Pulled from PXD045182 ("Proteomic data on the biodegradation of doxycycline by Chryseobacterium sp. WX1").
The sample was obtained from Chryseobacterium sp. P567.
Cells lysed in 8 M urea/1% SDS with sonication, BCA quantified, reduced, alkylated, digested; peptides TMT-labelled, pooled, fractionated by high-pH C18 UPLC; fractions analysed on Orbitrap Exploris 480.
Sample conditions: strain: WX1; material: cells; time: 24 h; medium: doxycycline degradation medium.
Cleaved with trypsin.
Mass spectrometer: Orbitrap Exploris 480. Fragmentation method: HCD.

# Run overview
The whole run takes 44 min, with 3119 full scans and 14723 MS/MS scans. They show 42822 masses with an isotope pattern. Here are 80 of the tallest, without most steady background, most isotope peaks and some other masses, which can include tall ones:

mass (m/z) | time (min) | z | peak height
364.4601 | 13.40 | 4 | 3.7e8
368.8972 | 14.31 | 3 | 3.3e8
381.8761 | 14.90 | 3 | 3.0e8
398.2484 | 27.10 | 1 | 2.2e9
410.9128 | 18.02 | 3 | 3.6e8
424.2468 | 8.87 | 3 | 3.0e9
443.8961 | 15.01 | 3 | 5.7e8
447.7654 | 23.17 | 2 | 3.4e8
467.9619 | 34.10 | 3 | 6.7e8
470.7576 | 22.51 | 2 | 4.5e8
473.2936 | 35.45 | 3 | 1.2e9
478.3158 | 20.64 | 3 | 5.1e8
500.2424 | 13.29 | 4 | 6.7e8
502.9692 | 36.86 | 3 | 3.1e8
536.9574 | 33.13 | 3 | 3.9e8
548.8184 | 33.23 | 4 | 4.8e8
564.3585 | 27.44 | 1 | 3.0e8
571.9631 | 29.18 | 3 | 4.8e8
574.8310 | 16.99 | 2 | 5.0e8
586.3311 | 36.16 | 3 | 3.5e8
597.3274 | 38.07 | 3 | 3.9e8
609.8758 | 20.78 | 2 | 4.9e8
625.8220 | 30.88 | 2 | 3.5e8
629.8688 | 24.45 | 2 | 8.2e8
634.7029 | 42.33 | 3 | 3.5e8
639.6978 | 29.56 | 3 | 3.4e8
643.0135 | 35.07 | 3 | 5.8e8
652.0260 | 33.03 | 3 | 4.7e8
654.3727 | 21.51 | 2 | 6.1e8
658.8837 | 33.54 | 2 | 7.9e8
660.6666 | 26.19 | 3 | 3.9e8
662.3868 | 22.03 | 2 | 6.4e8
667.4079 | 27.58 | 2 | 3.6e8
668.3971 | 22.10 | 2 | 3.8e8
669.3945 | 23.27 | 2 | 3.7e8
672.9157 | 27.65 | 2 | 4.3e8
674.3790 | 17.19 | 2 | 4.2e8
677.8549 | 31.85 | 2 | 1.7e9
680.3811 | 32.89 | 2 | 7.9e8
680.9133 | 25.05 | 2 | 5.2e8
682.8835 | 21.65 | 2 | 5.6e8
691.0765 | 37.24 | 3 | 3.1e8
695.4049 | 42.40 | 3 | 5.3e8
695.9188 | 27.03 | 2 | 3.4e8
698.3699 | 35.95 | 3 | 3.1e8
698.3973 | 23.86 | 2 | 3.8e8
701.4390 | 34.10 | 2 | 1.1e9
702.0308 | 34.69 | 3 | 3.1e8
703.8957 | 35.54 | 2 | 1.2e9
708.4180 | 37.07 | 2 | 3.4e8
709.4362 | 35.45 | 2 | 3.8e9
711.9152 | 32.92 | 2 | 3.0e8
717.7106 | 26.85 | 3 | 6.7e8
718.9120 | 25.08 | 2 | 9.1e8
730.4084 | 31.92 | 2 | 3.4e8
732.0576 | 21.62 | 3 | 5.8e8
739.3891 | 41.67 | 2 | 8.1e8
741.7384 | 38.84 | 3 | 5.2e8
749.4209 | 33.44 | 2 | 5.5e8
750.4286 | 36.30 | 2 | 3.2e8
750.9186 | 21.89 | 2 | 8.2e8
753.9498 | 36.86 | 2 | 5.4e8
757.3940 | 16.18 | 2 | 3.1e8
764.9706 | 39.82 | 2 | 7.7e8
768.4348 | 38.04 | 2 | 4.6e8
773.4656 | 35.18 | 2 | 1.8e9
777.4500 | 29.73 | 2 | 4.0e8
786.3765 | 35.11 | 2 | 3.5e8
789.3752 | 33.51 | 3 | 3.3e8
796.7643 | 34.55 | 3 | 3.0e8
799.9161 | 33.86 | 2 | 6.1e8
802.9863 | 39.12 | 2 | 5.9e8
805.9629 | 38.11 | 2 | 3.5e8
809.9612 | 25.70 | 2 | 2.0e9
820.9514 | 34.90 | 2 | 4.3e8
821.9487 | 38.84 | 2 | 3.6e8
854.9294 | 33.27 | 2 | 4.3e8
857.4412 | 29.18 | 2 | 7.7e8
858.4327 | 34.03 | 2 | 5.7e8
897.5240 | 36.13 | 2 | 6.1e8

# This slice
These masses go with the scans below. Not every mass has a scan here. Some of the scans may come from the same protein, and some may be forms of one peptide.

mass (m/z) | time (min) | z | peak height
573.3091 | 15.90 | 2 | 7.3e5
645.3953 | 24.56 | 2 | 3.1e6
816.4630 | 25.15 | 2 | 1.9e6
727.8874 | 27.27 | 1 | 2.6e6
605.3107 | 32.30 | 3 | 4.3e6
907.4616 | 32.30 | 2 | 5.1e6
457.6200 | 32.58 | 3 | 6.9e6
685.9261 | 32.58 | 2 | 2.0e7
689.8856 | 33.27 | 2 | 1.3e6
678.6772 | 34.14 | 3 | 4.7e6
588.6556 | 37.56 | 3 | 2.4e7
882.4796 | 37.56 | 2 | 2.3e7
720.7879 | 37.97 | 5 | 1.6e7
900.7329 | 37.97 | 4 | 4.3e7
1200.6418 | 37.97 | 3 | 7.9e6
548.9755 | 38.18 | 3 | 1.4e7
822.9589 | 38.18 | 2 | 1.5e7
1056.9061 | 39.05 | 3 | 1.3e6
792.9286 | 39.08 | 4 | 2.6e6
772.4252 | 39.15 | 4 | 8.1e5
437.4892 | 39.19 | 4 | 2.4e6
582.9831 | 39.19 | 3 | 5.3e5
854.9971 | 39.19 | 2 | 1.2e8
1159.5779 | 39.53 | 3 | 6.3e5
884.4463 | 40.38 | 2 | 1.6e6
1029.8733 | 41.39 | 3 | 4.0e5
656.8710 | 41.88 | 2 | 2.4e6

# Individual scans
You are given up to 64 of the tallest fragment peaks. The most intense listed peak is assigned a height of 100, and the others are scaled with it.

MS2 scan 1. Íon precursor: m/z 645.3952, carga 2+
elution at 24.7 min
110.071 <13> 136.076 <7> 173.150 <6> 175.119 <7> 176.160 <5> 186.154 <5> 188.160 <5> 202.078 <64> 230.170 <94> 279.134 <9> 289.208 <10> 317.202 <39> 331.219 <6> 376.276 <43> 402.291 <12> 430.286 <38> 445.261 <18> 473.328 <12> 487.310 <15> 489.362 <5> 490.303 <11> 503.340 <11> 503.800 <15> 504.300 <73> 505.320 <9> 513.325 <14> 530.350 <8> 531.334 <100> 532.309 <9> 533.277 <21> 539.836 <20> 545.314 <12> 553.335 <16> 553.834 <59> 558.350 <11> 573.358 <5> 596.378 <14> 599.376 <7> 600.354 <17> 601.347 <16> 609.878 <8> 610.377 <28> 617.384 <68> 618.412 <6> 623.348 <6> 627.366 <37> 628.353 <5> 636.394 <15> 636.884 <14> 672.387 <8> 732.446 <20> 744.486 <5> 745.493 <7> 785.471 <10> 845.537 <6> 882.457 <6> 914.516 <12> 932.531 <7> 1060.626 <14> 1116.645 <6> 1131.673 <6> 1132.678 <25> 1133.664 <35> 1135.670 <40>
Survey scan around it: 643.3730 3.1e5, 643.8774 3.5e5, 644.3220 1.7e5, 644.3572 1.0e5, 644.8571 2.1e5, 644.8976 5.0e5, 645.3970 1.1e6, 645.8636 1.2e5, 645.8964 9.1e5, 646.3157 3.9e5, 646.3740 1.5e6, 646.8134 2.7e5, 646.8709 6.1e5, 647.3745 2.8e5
Ions assigned:
y1 376.276
y2 505.320
y3 618.412
y4 732.446
y5 845.537
b1 317.202
b2 445.261
b3 558.350
b4 672.387
b5 785.471
b6 914.516
y2-H2O 487.310
a1 289.208
a3 530.350
p-H2O++ 636.394
p-NH3++ 636.884
intact tag 230.170
ID: [TMT6plex]-SQINLEK[TMT6plex]
Confidence: 80%
Source protein: TolC family protein (EG352_11170, A0AAD1DWH2, Chryseobacterium indologenes), if the peptide is right

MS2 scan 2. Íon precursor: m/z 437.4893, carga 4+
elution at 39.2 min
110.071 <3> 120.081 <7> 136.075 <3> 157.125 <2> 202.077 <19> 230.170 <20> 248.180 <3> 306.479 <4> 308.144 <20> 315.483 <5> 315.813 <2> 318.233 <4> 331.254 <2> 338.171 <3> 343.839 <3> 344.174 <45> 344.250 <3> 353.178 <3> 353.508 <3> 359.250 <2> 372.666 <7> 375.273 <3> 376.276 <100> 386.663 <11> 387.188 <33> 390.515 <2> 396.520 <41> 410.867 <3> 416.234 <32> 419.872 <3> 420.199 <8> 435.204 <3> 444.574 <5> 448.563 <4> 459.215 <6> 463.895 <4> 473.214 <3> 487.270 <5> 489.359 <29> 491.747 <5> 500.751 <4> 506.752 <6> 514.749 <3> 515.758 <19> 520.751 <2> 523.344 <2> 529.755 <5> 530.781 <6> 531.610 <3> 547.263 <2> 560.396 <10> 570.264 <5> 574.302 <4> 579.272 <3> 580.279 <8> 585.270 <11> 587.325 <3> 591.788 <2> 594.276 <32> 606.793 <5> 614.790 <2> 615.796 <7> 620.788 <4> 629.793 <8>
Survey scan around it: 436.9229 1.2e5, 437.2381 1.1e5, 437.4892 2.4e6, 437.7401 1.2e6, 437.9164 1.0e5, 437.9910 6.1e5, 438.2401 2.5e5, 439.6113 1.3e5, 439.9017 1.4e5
Ions assigned:
y1 376.276
y2 489.359
y3 560.396
y7++ 530.781
y8++ 587.325
b2 416.234
b3 487.270
b4 574.302
y1-NH3 359.250
int. DASL 387.188
imm(Y) 136.075
intact tag 230.170
ID: [TMT6plex]-ADASLGYIEALK[TMT6plex] + a calcium ion in place of two protons (+37.947 Da) (site open)
Confidence: 90%
Source protein: a variant or close relative of TolC family protein (EG352_11170, A0AAD1DWH2, Chryseobacterium indologenes)

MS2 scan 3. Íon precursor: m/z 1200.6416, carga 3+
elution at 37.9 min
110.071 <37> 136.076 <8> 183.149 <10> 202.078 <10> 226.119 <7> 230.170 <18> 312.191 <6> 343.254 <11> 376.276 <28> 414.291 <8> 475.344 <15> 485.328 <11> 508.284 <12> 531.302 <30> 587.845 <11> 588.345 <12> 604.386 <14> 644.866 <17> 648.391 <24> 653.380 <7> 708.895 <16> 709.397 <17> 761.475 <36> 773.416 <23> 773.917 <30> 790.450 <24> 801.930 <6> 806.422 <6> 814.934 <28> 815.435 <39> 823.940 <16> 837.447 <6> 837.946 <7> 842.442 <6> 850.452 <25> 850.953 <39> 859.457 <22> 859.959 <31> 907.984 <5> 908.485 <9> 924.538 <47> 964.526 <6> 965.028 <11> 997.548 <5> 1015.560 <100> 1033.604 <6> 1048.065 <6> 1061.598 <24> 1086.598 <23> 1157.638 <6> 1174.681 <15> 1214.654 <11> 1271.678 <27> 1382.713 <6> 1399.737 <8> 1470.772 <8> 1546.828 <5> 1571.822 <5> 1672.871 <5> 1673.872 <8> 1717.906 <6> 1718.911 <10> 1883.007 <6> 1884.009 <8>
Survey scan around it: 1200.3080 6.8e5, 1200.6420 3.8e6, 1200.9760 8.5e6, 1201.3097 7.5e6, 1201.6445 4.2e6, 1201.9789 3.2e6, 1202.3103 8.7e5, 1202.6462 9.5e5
Ions assigned:
y1 376.276
y2 475.344
y3 604.386
y5 790.450
y7 1015.560
y7++ 508.284
y8 1086.598
y9 1157.638
y10 1214.654
y11 1271.678
y12 1399.737
y13 1470.772
y14 1571.822
y15 1672.871
y17 1883.007
b1 343.254
b2 414.291
b3 485.328
b4 648.391
b5 761.475
b6 924.538
b7 1061.598
b7++ 531.302
b8 1174.681
b8++ 587.845
b9++ 644.866
b10++ 708.895
b11++ 773.416
b12++ 823.940
b13 1717.906
b13++ 859.457
b14++ 907.984
b15++ 964.526
y7-H2O 997.548
y12-NH3 1382.713
b12-H2O++ 814.934
b13-H2O++ 850.452
b13-NH3++ 850.953
a7 1033.604
int. PQ 226.119
int. PIT 312.191
imm(H) 110.071
imm(Y) 136.076
intact tag 230.170
b8++ isotope 588.345
b10++ isotope 709.397
b11++ isotope 773.917
b12-H2O++ isotope 815.435
b13++ isotope 859.959
b14++ isotope 908.485
b15++ isotope 965.028
y15 isotope 1673.872
b13 isotope 1718.911
y17 isotope 1884.009
ID: [TMT6plex]-IAAYIYHINQETAPITTAQGGAAPQGEEVK[TMT6plex]
Confidence: 99%
Source protein: C-type cytochrome (EU348_06305, A0A411DKC3, Chryseobacterium indologenes)

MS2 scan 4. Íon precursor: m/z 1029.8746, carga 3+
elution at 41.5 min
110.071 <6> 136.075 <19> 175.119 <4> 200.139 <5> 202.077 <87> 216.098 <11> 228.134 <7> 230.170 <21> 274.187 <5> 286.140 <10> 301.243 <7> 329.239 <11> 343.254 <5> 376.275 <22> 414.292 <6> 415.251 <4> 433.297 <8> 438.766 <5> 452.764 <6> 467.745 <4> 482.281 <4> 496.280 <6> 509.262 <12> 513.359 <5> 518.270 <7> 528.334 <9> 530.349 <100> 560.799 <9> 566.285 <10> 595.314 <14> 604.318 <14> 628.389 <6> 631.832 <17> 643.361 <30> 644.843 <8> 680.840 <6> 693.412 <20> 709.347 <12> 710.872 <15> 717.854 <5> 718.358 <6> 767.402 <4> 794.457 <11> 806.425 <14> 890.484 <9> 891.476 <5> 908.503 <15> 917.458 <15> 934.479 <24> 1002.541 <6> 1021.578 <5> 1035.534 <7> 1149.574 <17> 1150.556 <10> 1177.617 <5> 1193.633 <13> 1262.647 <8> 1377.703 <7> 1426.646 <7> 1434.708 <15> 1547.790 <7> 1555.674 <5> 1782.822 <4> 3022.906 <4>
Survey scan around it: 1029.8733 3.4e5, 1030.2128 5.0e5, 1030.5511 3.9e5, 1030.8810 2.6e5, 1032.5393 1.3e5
Ions assigned:
y1 376.275
y2 433.297
y3 530.349
y4 693.412
y5 794.457
y6 908.503
y7 1021.578
y9 1193.633
b2 415.251
b3 528.334
b4 643.361
b5 806.425
b6 934.479
b7 1035.534
b8 1149.574
b9 1262.647
b11 1434.708
b12 1547.790
y6-H2O 890.484
y6-NH3 891.476
b6-NH3 917.458
int. NI-CO 200.139
int. TN 216.098
int. NI 228.134
int. IDG 286.140
imm(Y) 136.075
intact tag 230.170
ID: [TMT6plex]-NALDYQTNIDGIYAIGDINTYPGK[TMT6plex]
Confidence: 99%
Source protein: Ferredoxin--NADP reductase (EU348_15390, A0A411DQ48, Chryseobacterium indologenes)

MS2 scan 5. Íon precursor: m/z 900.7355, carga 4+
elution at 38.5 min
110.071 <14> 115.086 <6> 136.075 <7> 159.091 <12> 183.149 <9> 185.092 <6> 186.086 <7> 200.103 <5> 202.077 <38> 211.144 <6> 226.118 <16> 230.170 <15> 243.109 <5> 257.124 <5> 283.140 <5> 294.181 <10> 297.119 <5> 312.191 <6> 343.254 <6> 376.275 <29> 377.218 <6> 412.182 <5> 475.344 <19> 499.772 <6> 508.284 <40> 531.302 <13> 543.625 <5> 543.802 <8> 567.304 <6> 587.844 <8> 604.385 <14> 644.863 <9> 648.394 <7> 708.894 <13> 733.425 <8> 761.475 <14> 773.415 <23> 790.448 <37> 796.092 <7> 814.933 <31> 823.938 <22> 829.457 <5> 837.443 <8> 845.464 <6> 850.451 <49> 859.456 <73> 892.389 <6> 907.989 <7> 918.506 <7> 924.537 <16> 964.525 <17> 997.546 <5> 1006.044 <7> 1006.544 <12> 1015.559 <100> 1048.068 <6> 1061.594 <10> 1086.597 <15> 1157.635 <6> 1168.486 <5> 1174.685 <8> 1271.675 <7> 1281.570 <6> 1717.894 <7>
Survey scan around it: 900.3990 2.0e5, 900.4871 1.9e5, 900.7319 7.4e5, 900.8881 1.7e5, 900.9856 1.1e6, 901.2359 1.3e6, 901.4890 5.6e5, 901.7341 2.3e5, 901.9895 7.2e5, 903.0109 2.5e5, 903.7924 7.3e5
The same neutral mass as scan 3, in a different charge state. Recurring here: scan 3's y2, y3, y5, y7, y7++, y8, y9 and y11.
Ions assigned:
y1 376.275
y2 475.344
y3 604.385
y4 733.425
y5 790.448
y6 918.506
y7 1015.559
y7++ 508.284
y8 1086.597
y8++ 543.802
y9 1157.635
y11 1271.675
b1 343.254
b4 648.394
b5 761.475
b6 924.537
b7 1061.594
b7++ 531.302
b8 1174.685
b8++ 587.844
b9++ 644.863
b10++ 708.894
b11++ 773.415
b12++ 823.938
b13 1717.894
b13++ 859.456
b14++ 907.989
b15++ 964.525
y3-NH3++ 294.181
y7-H2O 997.546
y7-NH3++ 499.772
b12-H2O++ 814.933
b13-H2O++ 850.451
b16-H2O++ 1006.044
b16-NH3++ 1006.544
int. PI-CO 183.149
int. QG 186.086
int. AQ 200.103
int. PI 211.144
int. PQ 226.118
int. NQ 243.109
int. AQG 257.124
int. PQG 283.140
int. PIT 312.191
int. PQGE 412.182
imm(H) 110.071
imm(Y) 136.075
intact tag 230.170
ID: [TMT6plex]-IAAYIYHINQETAPITTAQGGAAPQGEEVK[TMT6plex]
Confidence: 99%
Source protein: C-type cytochrome (EU348_06305, A0A411DKC3, Chryseobacterium indologenes)

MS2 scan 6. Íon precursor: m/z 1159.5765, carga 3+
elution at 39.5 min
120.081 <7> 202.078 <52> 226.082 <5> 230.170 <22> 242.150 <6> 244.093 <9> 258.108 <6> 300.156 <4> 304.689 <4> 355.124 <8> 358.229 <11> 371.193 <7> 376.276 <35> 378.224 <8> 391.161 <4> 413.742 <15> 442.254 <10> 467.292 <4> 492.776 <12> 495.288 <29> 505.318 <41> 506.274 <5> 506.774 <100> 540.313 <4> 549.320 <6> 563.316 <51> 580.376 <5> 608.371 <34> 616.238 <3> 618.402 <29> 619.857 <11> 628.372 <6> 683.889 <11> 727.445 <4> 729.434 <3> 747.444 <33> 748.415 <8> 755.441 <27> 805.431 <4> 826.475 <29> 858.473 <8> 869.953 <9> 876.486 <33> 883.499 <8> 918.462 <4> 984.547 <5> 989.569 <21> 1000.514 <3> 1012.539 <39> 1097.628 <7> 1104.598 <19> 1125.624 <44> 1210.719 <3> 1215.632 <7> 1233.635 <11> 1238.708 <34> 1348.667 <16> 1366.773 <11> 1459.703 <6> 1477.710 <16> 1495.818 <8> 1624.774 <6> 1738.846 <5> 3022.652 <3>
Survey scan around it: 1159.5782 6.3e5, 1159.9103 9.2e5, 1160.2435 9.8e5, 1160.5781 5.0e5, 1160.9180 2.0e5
Ions assigned: none made
ID: unassigned

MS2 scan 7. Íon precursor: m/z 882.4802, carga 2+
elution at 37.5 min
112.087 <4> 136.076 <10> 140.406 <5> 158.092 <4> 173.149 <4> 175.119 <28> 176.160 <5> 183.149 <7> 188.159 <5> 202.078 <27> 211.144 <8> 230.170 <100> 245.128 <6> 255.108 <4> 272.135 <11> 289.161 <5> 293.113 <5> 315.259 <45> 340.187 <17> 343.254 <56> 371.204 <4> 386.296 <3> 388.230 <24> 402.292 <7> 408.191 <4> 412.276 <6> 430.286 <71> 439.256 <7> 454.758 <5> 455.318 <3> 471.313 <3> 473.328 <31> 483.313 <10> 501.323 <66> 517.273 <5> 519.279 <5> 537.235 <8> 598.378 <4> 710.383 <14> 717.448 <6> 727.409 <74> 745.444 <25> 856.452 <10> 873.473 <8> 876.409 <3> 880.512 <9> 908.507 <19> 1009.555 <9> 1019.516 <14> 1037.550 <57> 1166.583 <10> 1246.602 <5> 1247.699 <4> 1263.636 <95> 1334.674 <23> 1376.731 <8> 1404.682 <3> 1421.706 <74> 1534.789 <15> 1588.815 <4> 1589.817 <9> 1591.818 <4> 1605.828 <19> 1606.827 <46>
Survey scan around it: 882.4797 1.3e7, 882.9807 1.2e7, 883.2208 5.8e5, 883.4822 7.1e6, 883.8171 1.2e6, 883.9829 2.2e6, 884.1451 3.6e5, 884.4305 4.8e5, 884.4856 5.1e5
Ions assigned:
y1 175.119
y2 289.161
y3 388.230
y4 517.273
y6 727.409
y7 856.452
y8 1019.516
y9 1166.583
y10 1263.636
y11 1334.674
y12 1421.706
b1 343.254
b2 430.286
b3 501.323
b4 598.378
b5 745.444
b6 908.507
b7 1037.550
b10 1376.731
y1-NH3 158.092
y2-NH3 272.135
y3-NH3 371.204
y6-NH3 710.383
y10-NH3 1246.602
y12-NH3 1404.682
b2-H2O 412.276
b3-H2O 483.313
a1 315.259
a2 402.292
a3 473.328
a5 717.448
a6 880.512
a7 1009.555
p-H2O++ 873.473
int. PL-CO 183.149
int. PL 211.144
int. PF 245.128
int. YE 293.113
int. EPL 340.187
int. PFY 408.191
int. PLEV 439.256
int. PFYE 537.235
imm(R-NH3) 112.087
imm(Y) 136.076
intact tag 230.170
ID: [TMT6plex]-ISAPFYEPLEVNR
Confidence: 99%
Source protein: Uncharacterized protein (EU348_12460, A0A411DNK4, Chryseobacterium indologenes)

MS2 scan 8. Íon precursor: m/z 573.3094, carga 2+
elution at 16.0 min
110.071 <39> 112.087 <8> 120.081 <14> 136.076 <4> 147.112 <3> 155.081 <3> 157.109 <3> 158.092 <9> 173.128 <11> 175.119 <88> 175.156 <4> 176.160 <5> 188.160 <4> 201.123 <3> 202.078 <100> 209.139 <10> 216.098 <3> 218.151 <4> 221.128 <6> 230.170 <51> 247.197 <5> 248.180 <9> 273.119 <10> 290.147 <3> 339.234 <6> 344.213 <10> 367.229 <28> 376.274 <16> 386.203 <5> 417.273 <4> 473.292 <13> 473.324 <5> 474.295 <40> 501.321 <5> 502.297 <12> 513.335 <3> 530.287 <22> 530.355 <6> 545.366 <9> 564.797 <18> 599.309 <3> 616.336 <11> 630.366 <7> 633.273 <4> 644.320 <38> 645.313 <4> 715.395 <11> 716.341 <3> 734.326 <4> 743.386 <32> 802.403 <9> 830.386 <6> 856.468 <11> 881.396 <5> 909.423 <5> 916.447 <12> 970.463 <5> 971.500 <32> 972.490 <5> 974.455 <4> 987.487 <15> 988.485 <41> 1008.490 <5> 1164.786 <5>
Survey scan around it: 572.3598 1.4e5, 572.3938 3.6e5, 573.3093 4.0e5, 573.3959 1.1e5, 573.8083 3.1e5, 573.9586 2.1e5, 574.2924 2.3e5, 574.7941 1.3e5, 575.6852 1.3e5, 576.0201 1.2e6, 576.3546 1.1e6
Ions assigned:
y1 175.119
y2 290.147
y4 502.297
y5 616.336
y7 802.403
b1 344.213
b4 644.320
b5 743.386
b6 856.468
b7 971.500
y1-H2O 157.109
y1-NH3 158.092
y2-NH3 273.119
y3-NH3 386.203
y5-NH3 599.309
a5 715.395
p-NH3++ 564.797
imm(R-NH3) 112.087
intact tag 230.170
ID: [TMT6plex]-NGENVLDR
Confidence: 90%
Source protein: GLPGLI family protein (EU348_09255, A0A411DLX0, Chryseobacterium indologenes)

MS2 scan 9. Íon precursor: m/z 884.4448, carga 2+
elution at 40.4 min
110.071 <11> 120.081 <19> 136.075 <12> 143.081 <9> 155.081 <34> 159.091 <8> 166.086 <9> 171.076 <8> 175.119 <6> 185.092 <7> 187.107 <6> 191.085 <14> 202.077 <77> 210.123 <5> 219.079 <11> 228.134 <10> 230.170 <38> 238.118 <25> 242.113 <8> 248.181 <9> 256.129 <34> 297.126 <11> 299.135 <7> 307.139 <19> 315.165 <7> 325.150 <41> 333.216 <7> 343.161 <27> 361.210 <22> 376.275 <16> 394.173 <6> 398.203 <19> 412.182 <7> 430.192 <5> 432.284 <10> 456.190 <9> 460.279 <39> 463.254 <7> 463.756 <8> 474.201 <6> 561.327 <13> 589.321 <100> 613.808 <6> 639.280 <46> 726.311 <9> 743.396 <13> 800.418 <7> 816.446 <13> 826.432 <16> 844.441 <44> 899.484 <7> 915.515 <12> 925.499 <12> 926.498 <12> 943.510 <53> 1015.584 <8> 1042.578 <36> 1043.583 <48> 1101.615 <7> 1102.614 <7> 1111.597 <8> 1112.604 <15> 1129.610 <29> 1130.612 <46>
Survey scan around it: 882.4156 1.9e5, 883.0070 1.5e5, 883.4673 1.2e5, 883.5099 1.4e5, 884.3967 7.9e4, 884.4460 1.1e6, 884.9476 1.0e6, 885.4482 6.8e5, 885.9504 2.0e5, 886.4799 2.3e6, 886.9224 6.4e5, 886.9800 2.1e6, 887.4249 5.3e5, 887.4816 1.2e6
Ions assigned:
y1 166.086
y2 297.126
y6 639.280
y7 726.311
b1 361.210
b2 460.279
b3 589.321
b5 743.396
b6 844.441
b7 943.510
b8 1042.578
b9 1129.610
b6-H2O 826.432
b7-H2O 925.499
b9-H2O 1111.597
a1 333.216
a2 432.284
a3 561.327
a6 816.446
a7 915.515
a9 1101.615
int. P[Oxidation]G-CO 143.081
int. PG 155.081
int. P[Oxidation]G 171.076
int. VS 187.107
int. PGT-H2O 238.118
int. PGT 256.129
int. P[Oxidation]GTA 343.161
int. P[Oxidation]GTAM 474.201
imm(F) 120.081
intact tag 230.170
b7-H2O isotope 926.498
a9 isotope 1102.614
ID: [TMT6plex]-MVEPGTVVSP[Oxidation]GTAMF
Confidence: 65%
Alternative assignments: [TMT6plex]-MVEPGTVVSPGTAM[Oxidation]F (35%)
Source protein: RND transporter (AOB46_13460, A0A0N0ZU28, Chryseobacterium indologenes)

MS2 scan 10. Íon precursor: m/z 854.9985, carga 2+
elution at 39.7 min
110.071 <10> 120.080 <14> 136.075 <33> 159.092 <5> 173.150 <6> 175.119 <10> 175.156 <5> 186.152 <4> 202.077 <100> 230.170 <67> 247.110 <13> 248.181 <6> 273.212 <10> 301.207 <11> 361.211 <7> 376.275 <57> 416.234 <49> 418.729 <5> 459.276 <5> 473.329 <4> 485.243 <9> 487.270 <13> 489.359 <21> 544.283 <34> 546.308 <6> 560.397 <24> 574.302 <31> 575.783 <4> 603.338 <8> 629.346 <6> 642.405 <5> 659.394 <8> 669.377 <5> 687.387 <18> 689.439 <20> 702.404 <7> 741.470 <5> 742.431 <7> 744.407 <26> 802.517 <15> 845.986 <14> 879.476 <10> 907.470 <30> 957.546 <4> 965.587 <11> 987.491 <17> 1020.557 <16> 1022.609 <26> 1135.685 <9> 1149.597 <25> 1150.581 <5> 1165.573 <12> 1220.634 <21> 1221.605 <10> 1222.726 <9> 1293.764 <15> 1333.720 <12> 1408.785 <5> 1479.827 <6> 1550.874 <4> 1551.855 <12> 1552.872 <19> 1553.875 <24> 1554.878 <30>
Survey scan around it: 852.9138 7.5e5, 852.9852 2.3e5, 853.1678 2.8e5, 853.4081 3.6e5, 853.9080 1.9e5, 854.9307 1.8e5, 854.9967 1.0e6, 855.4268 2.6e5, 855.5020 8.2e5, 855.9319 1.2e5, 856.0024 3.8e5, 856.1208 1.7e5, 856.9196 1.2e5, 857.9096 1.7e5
Compared with scan 2, this peptide measures about 37.95 Da lighter. Shared peaks include that scan's b2, b3, b4, y1, y2 and y3.
Ions assigned:
y1 376.275
y2 489.359
y3 560.397
y4 689.439
y5 802.517
y6 965.587
y7 1022.609
y8 1135.685
y9 1222.726
y10 1293.764
y11 1408.785
b1 301.207
b2 416.234
b3 487.270
b4 574.302
b5 687.387
b6 744.407
b7 907.470
b8 1020.557
b9 1149.597
b10 1220.634
b11 1333.720
b5-H2O 669.377
a1 273.212
a3 459.276
a4 546.308
a5 659.394
a7 879.476
p-H2O++ 845.986
imm(Y) 136.075
intact tag 230.170
ID: [TMT6plex]-ADASLGYIEALK[TMT6plex]
Confidence: 99%
Source protein: a variant or close relative of TolC family protein (EG352_11170, A0AAD1DWH2, Chryseobacterium indologenes)

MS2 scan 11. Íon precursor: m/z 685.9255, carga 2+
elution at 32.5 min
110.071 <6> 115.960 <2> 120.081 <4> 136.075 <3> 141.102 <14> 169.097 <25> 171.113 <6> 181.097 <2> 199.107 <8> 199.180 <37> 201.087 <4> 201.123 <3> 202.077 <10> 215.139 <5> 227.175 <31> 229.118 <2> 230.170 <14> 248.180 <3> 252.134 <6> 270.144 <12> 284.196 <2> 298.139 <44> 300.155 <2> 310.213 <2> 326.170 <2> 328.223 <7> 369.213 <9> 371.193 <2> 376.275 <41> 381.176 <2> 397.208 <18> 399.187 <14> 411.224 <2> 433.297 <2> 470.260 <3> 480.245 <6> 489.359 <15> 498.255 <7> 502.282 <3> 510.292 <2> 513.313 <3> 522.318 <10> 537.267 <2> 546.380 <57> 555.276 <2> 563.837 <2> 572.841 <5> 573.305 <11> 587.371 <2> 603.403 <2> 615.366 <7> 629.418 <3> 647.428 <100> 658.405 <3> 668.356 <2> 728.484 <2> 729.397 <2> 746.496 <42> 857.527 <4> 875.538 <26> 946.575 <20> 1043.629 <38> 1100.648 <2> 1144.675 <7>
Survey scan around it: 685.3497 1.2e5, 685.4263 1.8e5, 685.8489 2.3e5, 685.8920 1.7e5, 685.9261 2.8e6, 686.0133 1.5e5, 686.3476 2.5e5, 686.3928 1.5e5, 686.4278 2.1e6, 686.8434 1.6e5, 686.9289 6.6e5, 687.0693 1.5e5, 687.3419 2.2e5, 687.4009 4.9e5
Ions assigned:
y1 376.275
y2 489.359
y3 546.380
y4 647.428
y5 746.496
y6 875.538
y7 946.575
y8 1043.629
y8++ 522.318
y9 1144.675
y9++ 572.841
b2 227.175
b3 328.223
y4-H2O 629.418
y5-H2O 728.484
y6-H2O 857.527
y8-H2O++ 513.313
y9-H2O++ 563.837
b3-H2O 310.213
a2 199.180
int. PA-CO 141.102
int. PA 169.097
int. GI 171.113
int. TP-H2O 181.097
int. TP 199.107
int. AE 201.087
int. VT 201.123
int. IT 215.139
int. EV 229.118
int. TPA-H2O 252.134
int. TPA 270.144
int. PAE 298.139
int. AEV 300.155
int. PAEV 397.208
int. TPAE 399.187
int. PAEVT 498.255
int. PAEVTG 555.276
intact tag 230.170
ID: LITPAEVTGIK[TMT6plex]
Confidence: 99%
Source protein: Ferredoxin--NADP reductase (EU348_15390, A0A411DQ48, Chryseobacterium indologenes)

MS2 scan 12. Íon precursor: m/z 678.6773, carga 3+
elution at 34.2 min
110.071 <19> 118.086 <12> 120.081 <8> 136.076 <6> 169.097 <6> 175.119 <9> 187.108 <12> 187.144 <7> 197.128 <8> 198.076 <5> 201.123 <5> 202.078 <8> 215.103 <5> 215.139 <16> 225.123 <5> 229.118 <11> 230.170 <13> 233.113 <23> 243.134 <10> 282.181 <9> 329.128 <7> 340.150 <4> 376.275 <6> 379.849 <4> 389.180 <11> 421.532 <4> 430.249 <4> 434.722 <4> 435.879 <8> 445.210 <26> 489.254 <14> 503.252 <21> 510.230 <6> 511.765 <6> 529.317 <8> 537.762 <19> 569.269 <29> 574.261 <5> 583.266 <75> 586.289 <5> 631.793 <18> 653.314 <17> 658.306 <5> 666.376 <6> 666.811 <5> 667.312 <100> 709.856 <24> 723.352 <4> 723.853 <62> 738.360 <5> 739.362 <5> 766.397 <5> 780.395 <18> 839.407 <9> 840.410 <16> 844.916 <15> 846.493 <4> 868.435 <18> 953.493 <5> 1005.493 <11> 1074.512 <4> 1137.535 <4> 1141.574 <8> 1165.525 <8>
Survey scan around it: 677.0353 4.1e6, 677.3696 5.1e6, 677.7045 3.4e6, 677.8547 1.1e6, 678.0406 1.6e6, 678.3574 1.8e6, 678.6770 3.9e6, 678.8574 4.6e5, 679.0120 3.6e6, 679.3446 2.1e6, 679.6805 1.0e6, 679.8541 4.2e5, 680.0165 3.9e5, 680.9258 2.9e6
Ions assigned:
y1 118.086
y2 233.113
b2 430.249
b3 529.317
b4 666.376
b6 868.435
b6++ 434.722
b7 1005.493
b7++ 503.252
b8 1165.525
b8++ 583.266
b9++ 631.793
b10++ 667.312
b11++ 723.853
b12++ 780.395
b13++ 844.916
y2-H2O 215.103
b8-H2O++ 574.261
b10-H2O++ 658.306
a8 1137.535
int. PA 169.097
int. LD-CO 201.123
int. LE-CO 215.139
int. LE-H2O 225.123
int. LD 229.118
int. LE 243.134
int. PAL 282.181
int. C[Carbamidomethyl]PA 329.128
imm(H) 110.071
intact tag 230.170
ID: [TMT6plex]-EAVHSDHC[Carbamidomethyl]PALLELDV
Confidence: 99%
Source protein: Exodeoxyribonuclease III (AOB46_17880, A0A0N0IUP5, Chryseobacterium indologenes)

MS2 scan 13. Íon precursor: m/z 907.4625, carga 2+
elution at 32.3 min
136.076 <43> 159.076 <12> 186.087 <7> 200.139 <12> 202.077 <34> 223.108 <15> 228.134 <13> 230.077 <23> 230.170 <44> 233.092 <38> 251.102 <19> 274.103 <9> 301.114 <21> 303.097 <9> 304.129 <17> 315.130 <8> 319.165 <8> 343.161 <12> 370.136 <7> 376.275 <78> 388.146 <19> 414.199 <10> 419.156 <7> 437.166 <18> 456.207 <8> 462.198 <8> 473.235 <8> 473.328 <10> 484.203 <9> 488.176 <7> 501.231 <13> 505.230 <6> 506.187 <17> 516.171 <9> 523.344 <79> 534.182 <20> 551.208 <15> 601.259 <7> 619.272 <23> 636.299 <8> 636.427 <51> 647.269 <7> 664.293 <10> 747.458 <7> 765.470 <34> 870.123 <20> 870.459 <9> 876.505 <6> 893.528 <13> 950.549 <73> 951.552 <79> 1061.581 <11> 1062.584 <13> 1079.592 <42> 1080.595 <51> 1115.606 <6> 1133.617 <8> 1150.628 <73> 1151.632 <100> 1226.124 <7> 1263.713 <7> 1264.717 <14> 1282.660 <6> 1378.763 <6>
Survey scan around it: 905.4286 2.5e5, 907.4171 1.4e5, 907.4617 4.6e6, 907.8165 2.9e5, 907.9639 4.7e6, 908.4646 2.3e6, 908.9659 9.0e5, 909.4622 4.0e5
Ions assigned:
y1 376.275
y2 523.344
y3 636.427
y4 765.470
y5 893.528
y6 950.549
y7 1079.592
y8 1150.628
y9 1263.713
b2 251.102
b4 437.166
b5 551.208
b6 664.293
y4-H2O 747.458
y5-NH3 876.505
y7-H2O 1061.581
b2-H2O 233.092
b3-H2O 304.129
b4-H2O 419.156
b5-NH3 534.182
b6-NH3 647.269
a2 223.108
a6 636.299
int. SA 159.076
int. GQ 186.087
int. NI-CO 200.139
int. NI 228.134
int. DN 230.077
int. SAD 274.103
int. ADN 301.114
int. EGQ 315.130
int. DNI 343.161
int. SADN 388.146
int. ADNI 414.199
imm(Y) 136.076
intact tag 230.170
y6 isotope 951.552
y7-H2O isotope 1062.584
y7 isotope 1080.595
y8 isotope 1151.632
ID: YSADNIAEGQELFK[TMT6plex]
Confidence: 99%
Source protein: C-type cytochrome (EU348_06305, A0A411DKC3, Chryseobacterium indologenes)

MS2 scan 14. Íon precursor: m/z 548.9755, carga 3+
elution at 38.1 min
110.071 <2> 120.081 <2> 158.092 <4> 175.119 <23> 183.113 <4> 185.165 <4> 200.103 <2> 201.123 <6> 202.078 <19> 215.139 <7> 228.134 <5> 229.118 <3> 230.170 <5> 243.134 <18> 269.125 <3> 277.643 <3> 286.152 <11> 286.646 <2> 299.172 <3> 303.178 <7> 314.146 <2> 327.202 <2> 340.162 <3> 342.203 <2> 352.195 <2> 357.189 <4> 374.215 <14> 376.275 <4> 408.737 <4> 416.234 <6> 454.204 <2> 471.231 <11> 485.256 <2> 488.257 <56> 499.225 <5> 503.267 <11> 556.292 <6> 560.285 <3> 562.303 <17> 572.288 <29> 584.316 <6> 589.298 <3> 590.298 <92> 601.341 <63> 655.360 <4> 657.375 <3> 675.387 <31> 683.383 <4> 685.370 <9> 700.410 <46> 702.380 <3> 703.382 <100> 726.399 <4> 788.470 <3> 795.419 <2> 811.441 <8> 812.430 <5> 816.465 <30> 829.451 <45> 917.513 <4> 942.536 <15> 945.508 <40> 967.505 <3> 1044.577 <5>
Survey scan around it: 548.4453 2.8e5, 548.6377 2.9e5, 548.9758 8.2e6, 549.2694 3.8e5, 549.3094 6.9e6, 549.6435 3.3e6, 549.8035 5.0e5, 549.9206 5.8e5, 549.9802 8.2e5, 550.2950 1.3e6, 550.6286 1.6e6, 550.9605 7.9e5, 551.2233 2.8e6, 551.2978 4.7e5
Ions assigned:
y1 175.119
y2 303.178
y3 374.215
y4 488.257
y5 601.341
y6 700.410
y7 829.451
y8 942.536
b2 416.234
b3 503.267
b4 590.298
b5 703.382
b6 816.465
b7 945.508
b8 1044.577
y1-NH3 158.092
y2-NH3 286.152
y3-NH3 357.189
y4-NH3 471.231
y5-NH3 584.316
y6-NH3 683.383
y7-H2O 811.441
y7-NH3 812.430
b3-H2O 485.256
b4-H2O 572.288
b5-H2O 685.370
a4 562.303
a5 675.387
a6 788.470
a7 917.513
int. SI-H2O 183.113
int. AQ 200.103
int. SI 201.123
int. LE-CO 215.139
int. LN 228.134
int. EV 229.118
int. LE 243.134
int. LNA 299.172
int. NAQ 314.146
int. VLN 327.202
int. LEV 342.203
intact tag 230.170
ID: [TMT6plex]-GESSILEVLNAQR
Confidence: 99%
Source protein: TolC family protein (EG352_11170, A0AAD1DWH2, Chryseobacterium indologenes)

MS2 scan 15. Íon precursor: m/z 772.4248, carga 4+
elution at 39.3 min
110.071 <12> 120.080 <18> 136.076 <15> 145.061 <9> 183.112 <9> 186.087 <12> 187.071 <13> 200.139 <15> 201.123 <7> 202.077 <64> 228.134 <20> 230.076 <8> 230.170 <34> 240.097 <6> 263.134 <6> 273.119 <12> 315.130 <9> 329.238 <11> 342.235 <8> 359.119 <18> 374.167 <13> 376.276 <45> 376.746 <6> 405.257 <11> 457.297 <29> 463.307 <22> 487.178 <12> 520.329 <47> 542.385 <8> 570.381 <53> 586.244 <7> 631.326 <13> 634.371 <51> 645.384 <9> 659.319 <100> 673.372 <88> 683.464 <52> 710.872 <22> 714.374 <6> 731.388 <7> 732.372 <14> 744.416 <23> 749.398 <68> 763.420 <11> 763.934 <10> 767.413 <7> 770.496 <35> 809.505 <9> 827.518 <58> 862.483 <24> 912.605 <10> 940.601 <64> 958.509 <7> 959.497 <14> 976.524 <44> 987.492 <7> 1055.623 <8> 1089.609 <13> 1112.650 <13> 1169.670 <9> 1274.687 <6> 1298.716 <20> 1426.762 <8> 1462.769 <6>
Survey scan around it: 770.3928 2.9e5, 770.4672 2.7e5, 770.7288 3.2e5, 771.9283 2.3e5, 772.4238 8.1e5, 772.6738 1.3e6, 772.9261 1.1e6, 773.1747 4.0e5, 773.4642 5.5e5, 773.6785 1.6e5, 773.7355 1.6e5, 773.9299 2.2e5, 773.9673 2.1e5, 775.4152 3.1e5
Ions assigned:
y1 376.276
y2 463.307
y3 520.329
y4 634.371
y5 749.398
y6 862.483
y7 976.524
y8 1089.609
y10 1274.687
y12 1462.769
b1 329.238
b2 457.297
b3 570.381
b4 683.464
b5 770.496
b6 827.518
b7 940.601
b8 1055.623
b9 1112.650
b10 1169.670
b11 1298.716
b12 1426.762
y5-H2O 731.388
y5-NH3 732.372
y7-H2O 958.509
b6-H2O 809.505
a3 542.385
a7 912.605
int. SG 145.061
int. LS-H2O 183.112
int. GQ 186.087
int. GE 187.071
int. QV-CO 200.139
int. LS 201.123
int. QV 228.134
int. DN 230.076
int. SGQ 273.119
int. GEQ 315.130
int. N[Deamidated]GGE 359.119
int. TSGQ 374.167
intact tag 230.170
ID: [TMT6plex]-VQILSGLN[Deamidated]GGEQVVTSGQINLDNGSK[TMT6plex]
Confidence: 98%
Source protein: a variant or close relative of RND transporter (AOB46_13460, A0A0N0ZU28, Chryseobacterium indologenes)

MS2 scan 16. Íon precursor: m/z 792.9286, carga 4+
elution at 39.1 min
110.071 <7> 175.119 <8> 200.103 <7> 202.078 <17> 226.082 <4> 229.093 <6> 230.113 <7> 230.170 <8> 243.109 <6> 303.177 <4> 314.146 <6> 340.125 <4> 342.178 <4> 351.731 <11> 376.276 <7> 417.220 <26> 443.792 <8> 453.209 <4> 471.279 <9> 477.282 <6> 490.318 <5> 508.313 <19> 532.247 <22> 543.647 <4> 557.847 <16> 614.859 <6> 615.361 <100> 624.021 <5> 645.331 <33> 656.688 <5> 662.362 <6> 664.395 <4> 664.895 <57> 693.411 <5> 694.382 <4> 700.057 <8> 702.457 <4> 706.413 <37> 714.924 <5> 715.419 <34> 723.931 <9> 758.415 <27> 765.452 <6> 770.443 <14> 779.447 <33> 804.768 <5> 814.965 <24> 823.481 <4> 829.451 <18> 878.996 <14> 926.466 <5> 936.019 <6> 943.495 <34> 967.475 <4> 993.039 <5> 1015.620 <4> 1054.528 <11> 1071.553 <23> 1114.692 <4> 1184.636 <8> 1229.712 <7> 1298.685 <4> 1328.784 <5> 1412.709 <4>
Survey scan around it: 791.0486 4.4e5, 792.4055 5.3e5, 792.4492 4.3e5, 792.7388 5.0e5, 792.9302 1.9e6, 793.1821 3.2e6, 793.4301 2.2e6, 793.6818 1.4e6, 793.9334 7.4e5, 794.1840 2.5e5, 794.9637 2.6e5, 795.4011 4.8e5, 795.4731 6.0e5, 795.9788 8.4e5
Ions assigned:
y1 175.119
y2 303.177
y3 417.220
y4 532.247
y5 645.331
y6 758.415
y7 829.451
y8 943.495
y9 1071.553
y10 1184.636
y11 1298.685
b2 702.457
b2++ 351.731
b4++ 443.792
b5 1015.620
b5++ 508.313
b6 1114.692
b6++ 557.847
b7 1229.712
b7++ 615.361
b8 1328.784
b8++ 664.895
b9++ 715.419
b10++ 779.447
b11++ 814.965
b12++ 878.996
b13++ 936.019
b14++ 993.039
y8-NH3 926.466
y9-NH3 1054.528
b9-H2O++ 706.413
b10-H2O++ 770.443
int. QA 200.103
int. NN 229.093
int. TQ 230.113
int. QN 243.109
int. AQN 314.146
int. NNL 342.178
intact tag 230.170
ID: [TMT6plex]-K[TMT6plex]DAIEVDVTQAQNNLQNAIIDNQR
Confidence: 99%
Source protein: RND transporter (AOB46_13460, A0A0N0ZU28, Chryseobacterium indologenes)

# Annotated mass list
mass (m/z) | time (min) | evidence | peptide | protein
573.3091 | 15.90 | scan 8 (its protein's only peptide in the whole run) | [TMT6plex]-NGENVLDR | GLPGLI family protein (A0A411DLX0) (rests on one peptide)
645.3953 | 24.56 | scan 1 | [TMT6plex]-SQINLEK[TMT6plex] (uncertain) | TolC family protein (A0AAD1DWH2), if the peptide is right
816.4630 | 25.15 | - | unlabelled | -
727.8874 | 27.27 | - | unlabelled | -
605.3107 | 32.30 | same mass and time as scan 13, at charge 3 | YSADNIAEGQELFK[TMT6plex] | C-type cytochrome (A0A411DKC3)
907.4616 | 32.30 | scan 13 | YSADNIAEGQELFK[TMT6plex] | C-type cytochrome (A0A411DKC3)
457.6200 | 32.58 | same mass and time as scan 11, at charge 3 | LITPAEVTGIK[TMT6plex] | Ferredoxin--NADP reductase (A0A411DQ48)
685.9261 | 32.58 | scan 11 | LITPAEVTGIK[TMT6plex] | Ferredoxin--NADP reductase (A0A411DQ48)
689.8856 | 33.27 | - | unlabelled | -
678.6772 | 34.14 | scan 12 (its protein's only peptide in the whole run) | [TMT6plex]-EAVHSDHC[Carbamidomethyl]PALLELDV | Exodeoxyribonuclease III (A0A0N0IUP5) (rests on one peptide)
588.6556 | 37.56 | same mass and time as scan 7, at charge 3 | [TMT6plex]-ISAPFYEPLEVNR | Uncharacterized protein (A0A411DNK4)
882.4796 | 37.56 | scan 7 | [TMT6plex]-ISAPFYEPLEVNR | Uncharacterized protein (A0A411DNK4)
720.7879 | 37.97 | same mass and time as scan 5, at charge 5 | [TMT6plex]-IAAYIYHINQETAPITTAQGGAAPQGEEVK[TMT6plex] | C-type cytochrome (A0A411DKC3)
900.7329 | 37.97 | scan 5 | [TMT6plex]-IAAYIYHINQETAPITTAQGGAAPQGEEVK[TMT6plex] | C-type cytochrome (A0A411DKC3)
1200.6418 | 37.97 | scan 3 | [TMT6plex]-IAAYIYHINQETAPITTAQGGAAPQGEEVK[TMT6plex] | C-type cytochrome (A0A411DKC3)
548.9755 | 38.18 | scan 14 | [TMT6plex]-GESSILEVLNAQR | TolC family protein (A0AAD1DWH2)
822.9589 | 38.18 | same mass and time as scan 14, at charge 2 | [TMT6plex]-GESSILEVLNAQR | TolC family protein (A0AAD1DWH2)
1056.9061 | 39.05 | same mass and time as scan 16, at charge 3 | [TMT6plex]-K[TMT6plex]DAIEVDVTQAQNNLQNAIIDNQR | RND transporter (A0A0N0ZU28)
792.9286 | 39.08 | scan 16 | [TMT6plex]-K[TMT6plex]DAIEVDVTQAQNNLQNAIIDNQR | RND transporter (A0A0N0ZU28)
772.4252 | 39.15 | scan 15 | [TMT6plex]-VQILSGLN[Deamidated]GGEQVVTSGQINLDNGSK[TMT6plex] | a variant or close relative of RND transporter (A0A0N0ZU28)
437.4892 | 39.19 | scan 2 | [TMT6plex]-ADASLGYIEALK[TMT6plex], carrying a calcium ion in place of two protons (+37.947 Da) at an undetermined site | a variant or close relative of TolC family protein (A0AAD1DWH2)
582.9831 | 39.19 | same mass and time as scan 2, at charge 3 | [TMT6plex]-ADASLGYIEALK[TMT6plex] and a calcium ion in place of two protons (+37.947 Da), position not fixed by the fragments | a variant or close relative of TolC family protein (A0AAD1DWH2)
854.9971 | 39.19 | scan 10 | [TMT6plex]-ADASLGYIEALK[TMT6plex] | a variant or close relative of TolC family protein (A0AAD1DWH2)
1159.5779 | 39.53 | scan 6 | unlabelled | -
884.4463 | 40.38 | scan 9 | [TMT6plex]-MVEPGTVVSP[Oxidation]GTAMF (site uncertain) | RND transporter (A0A0N0ZU28)
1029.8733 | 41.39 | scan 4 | [TMT6plex]-NALDYQTNIDGIYAIGDINTYPGK[TMT6plex] | Ferredoxin--NADP reductase (A0A411DQ48)
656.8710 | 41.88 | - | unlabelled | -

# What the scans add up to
- Scans 2, 10 and 14: 2 peptides of TolC family protein (EG352_11170, A0AAD1DWH2, Chryseobacterium indologenes) or of its close relatives. Scan 1 may belong here too.
- Scans 3, 5 and 13: 2 peptides of C-type cytochrome (EU348_06305, A0A411DKC3, Chryseobacterium indologenes). These scans cover residues 180-193 and 260-289 of its 295 residues.
- Scans 4 and 11: 2 peptides of Ferredoxin--NADP reductase (EU348_15390, A0A411DQ48, Chryseobacterium indologenes). These scans cover residues 207-217 and 271-294 of its 351 residues.
- Scans 9, 15 and 16: 3 peptides of RND transporter (AOB46_13460, A0A0N0ZU28, Chryseobacterium indologenes) or of its close relatives.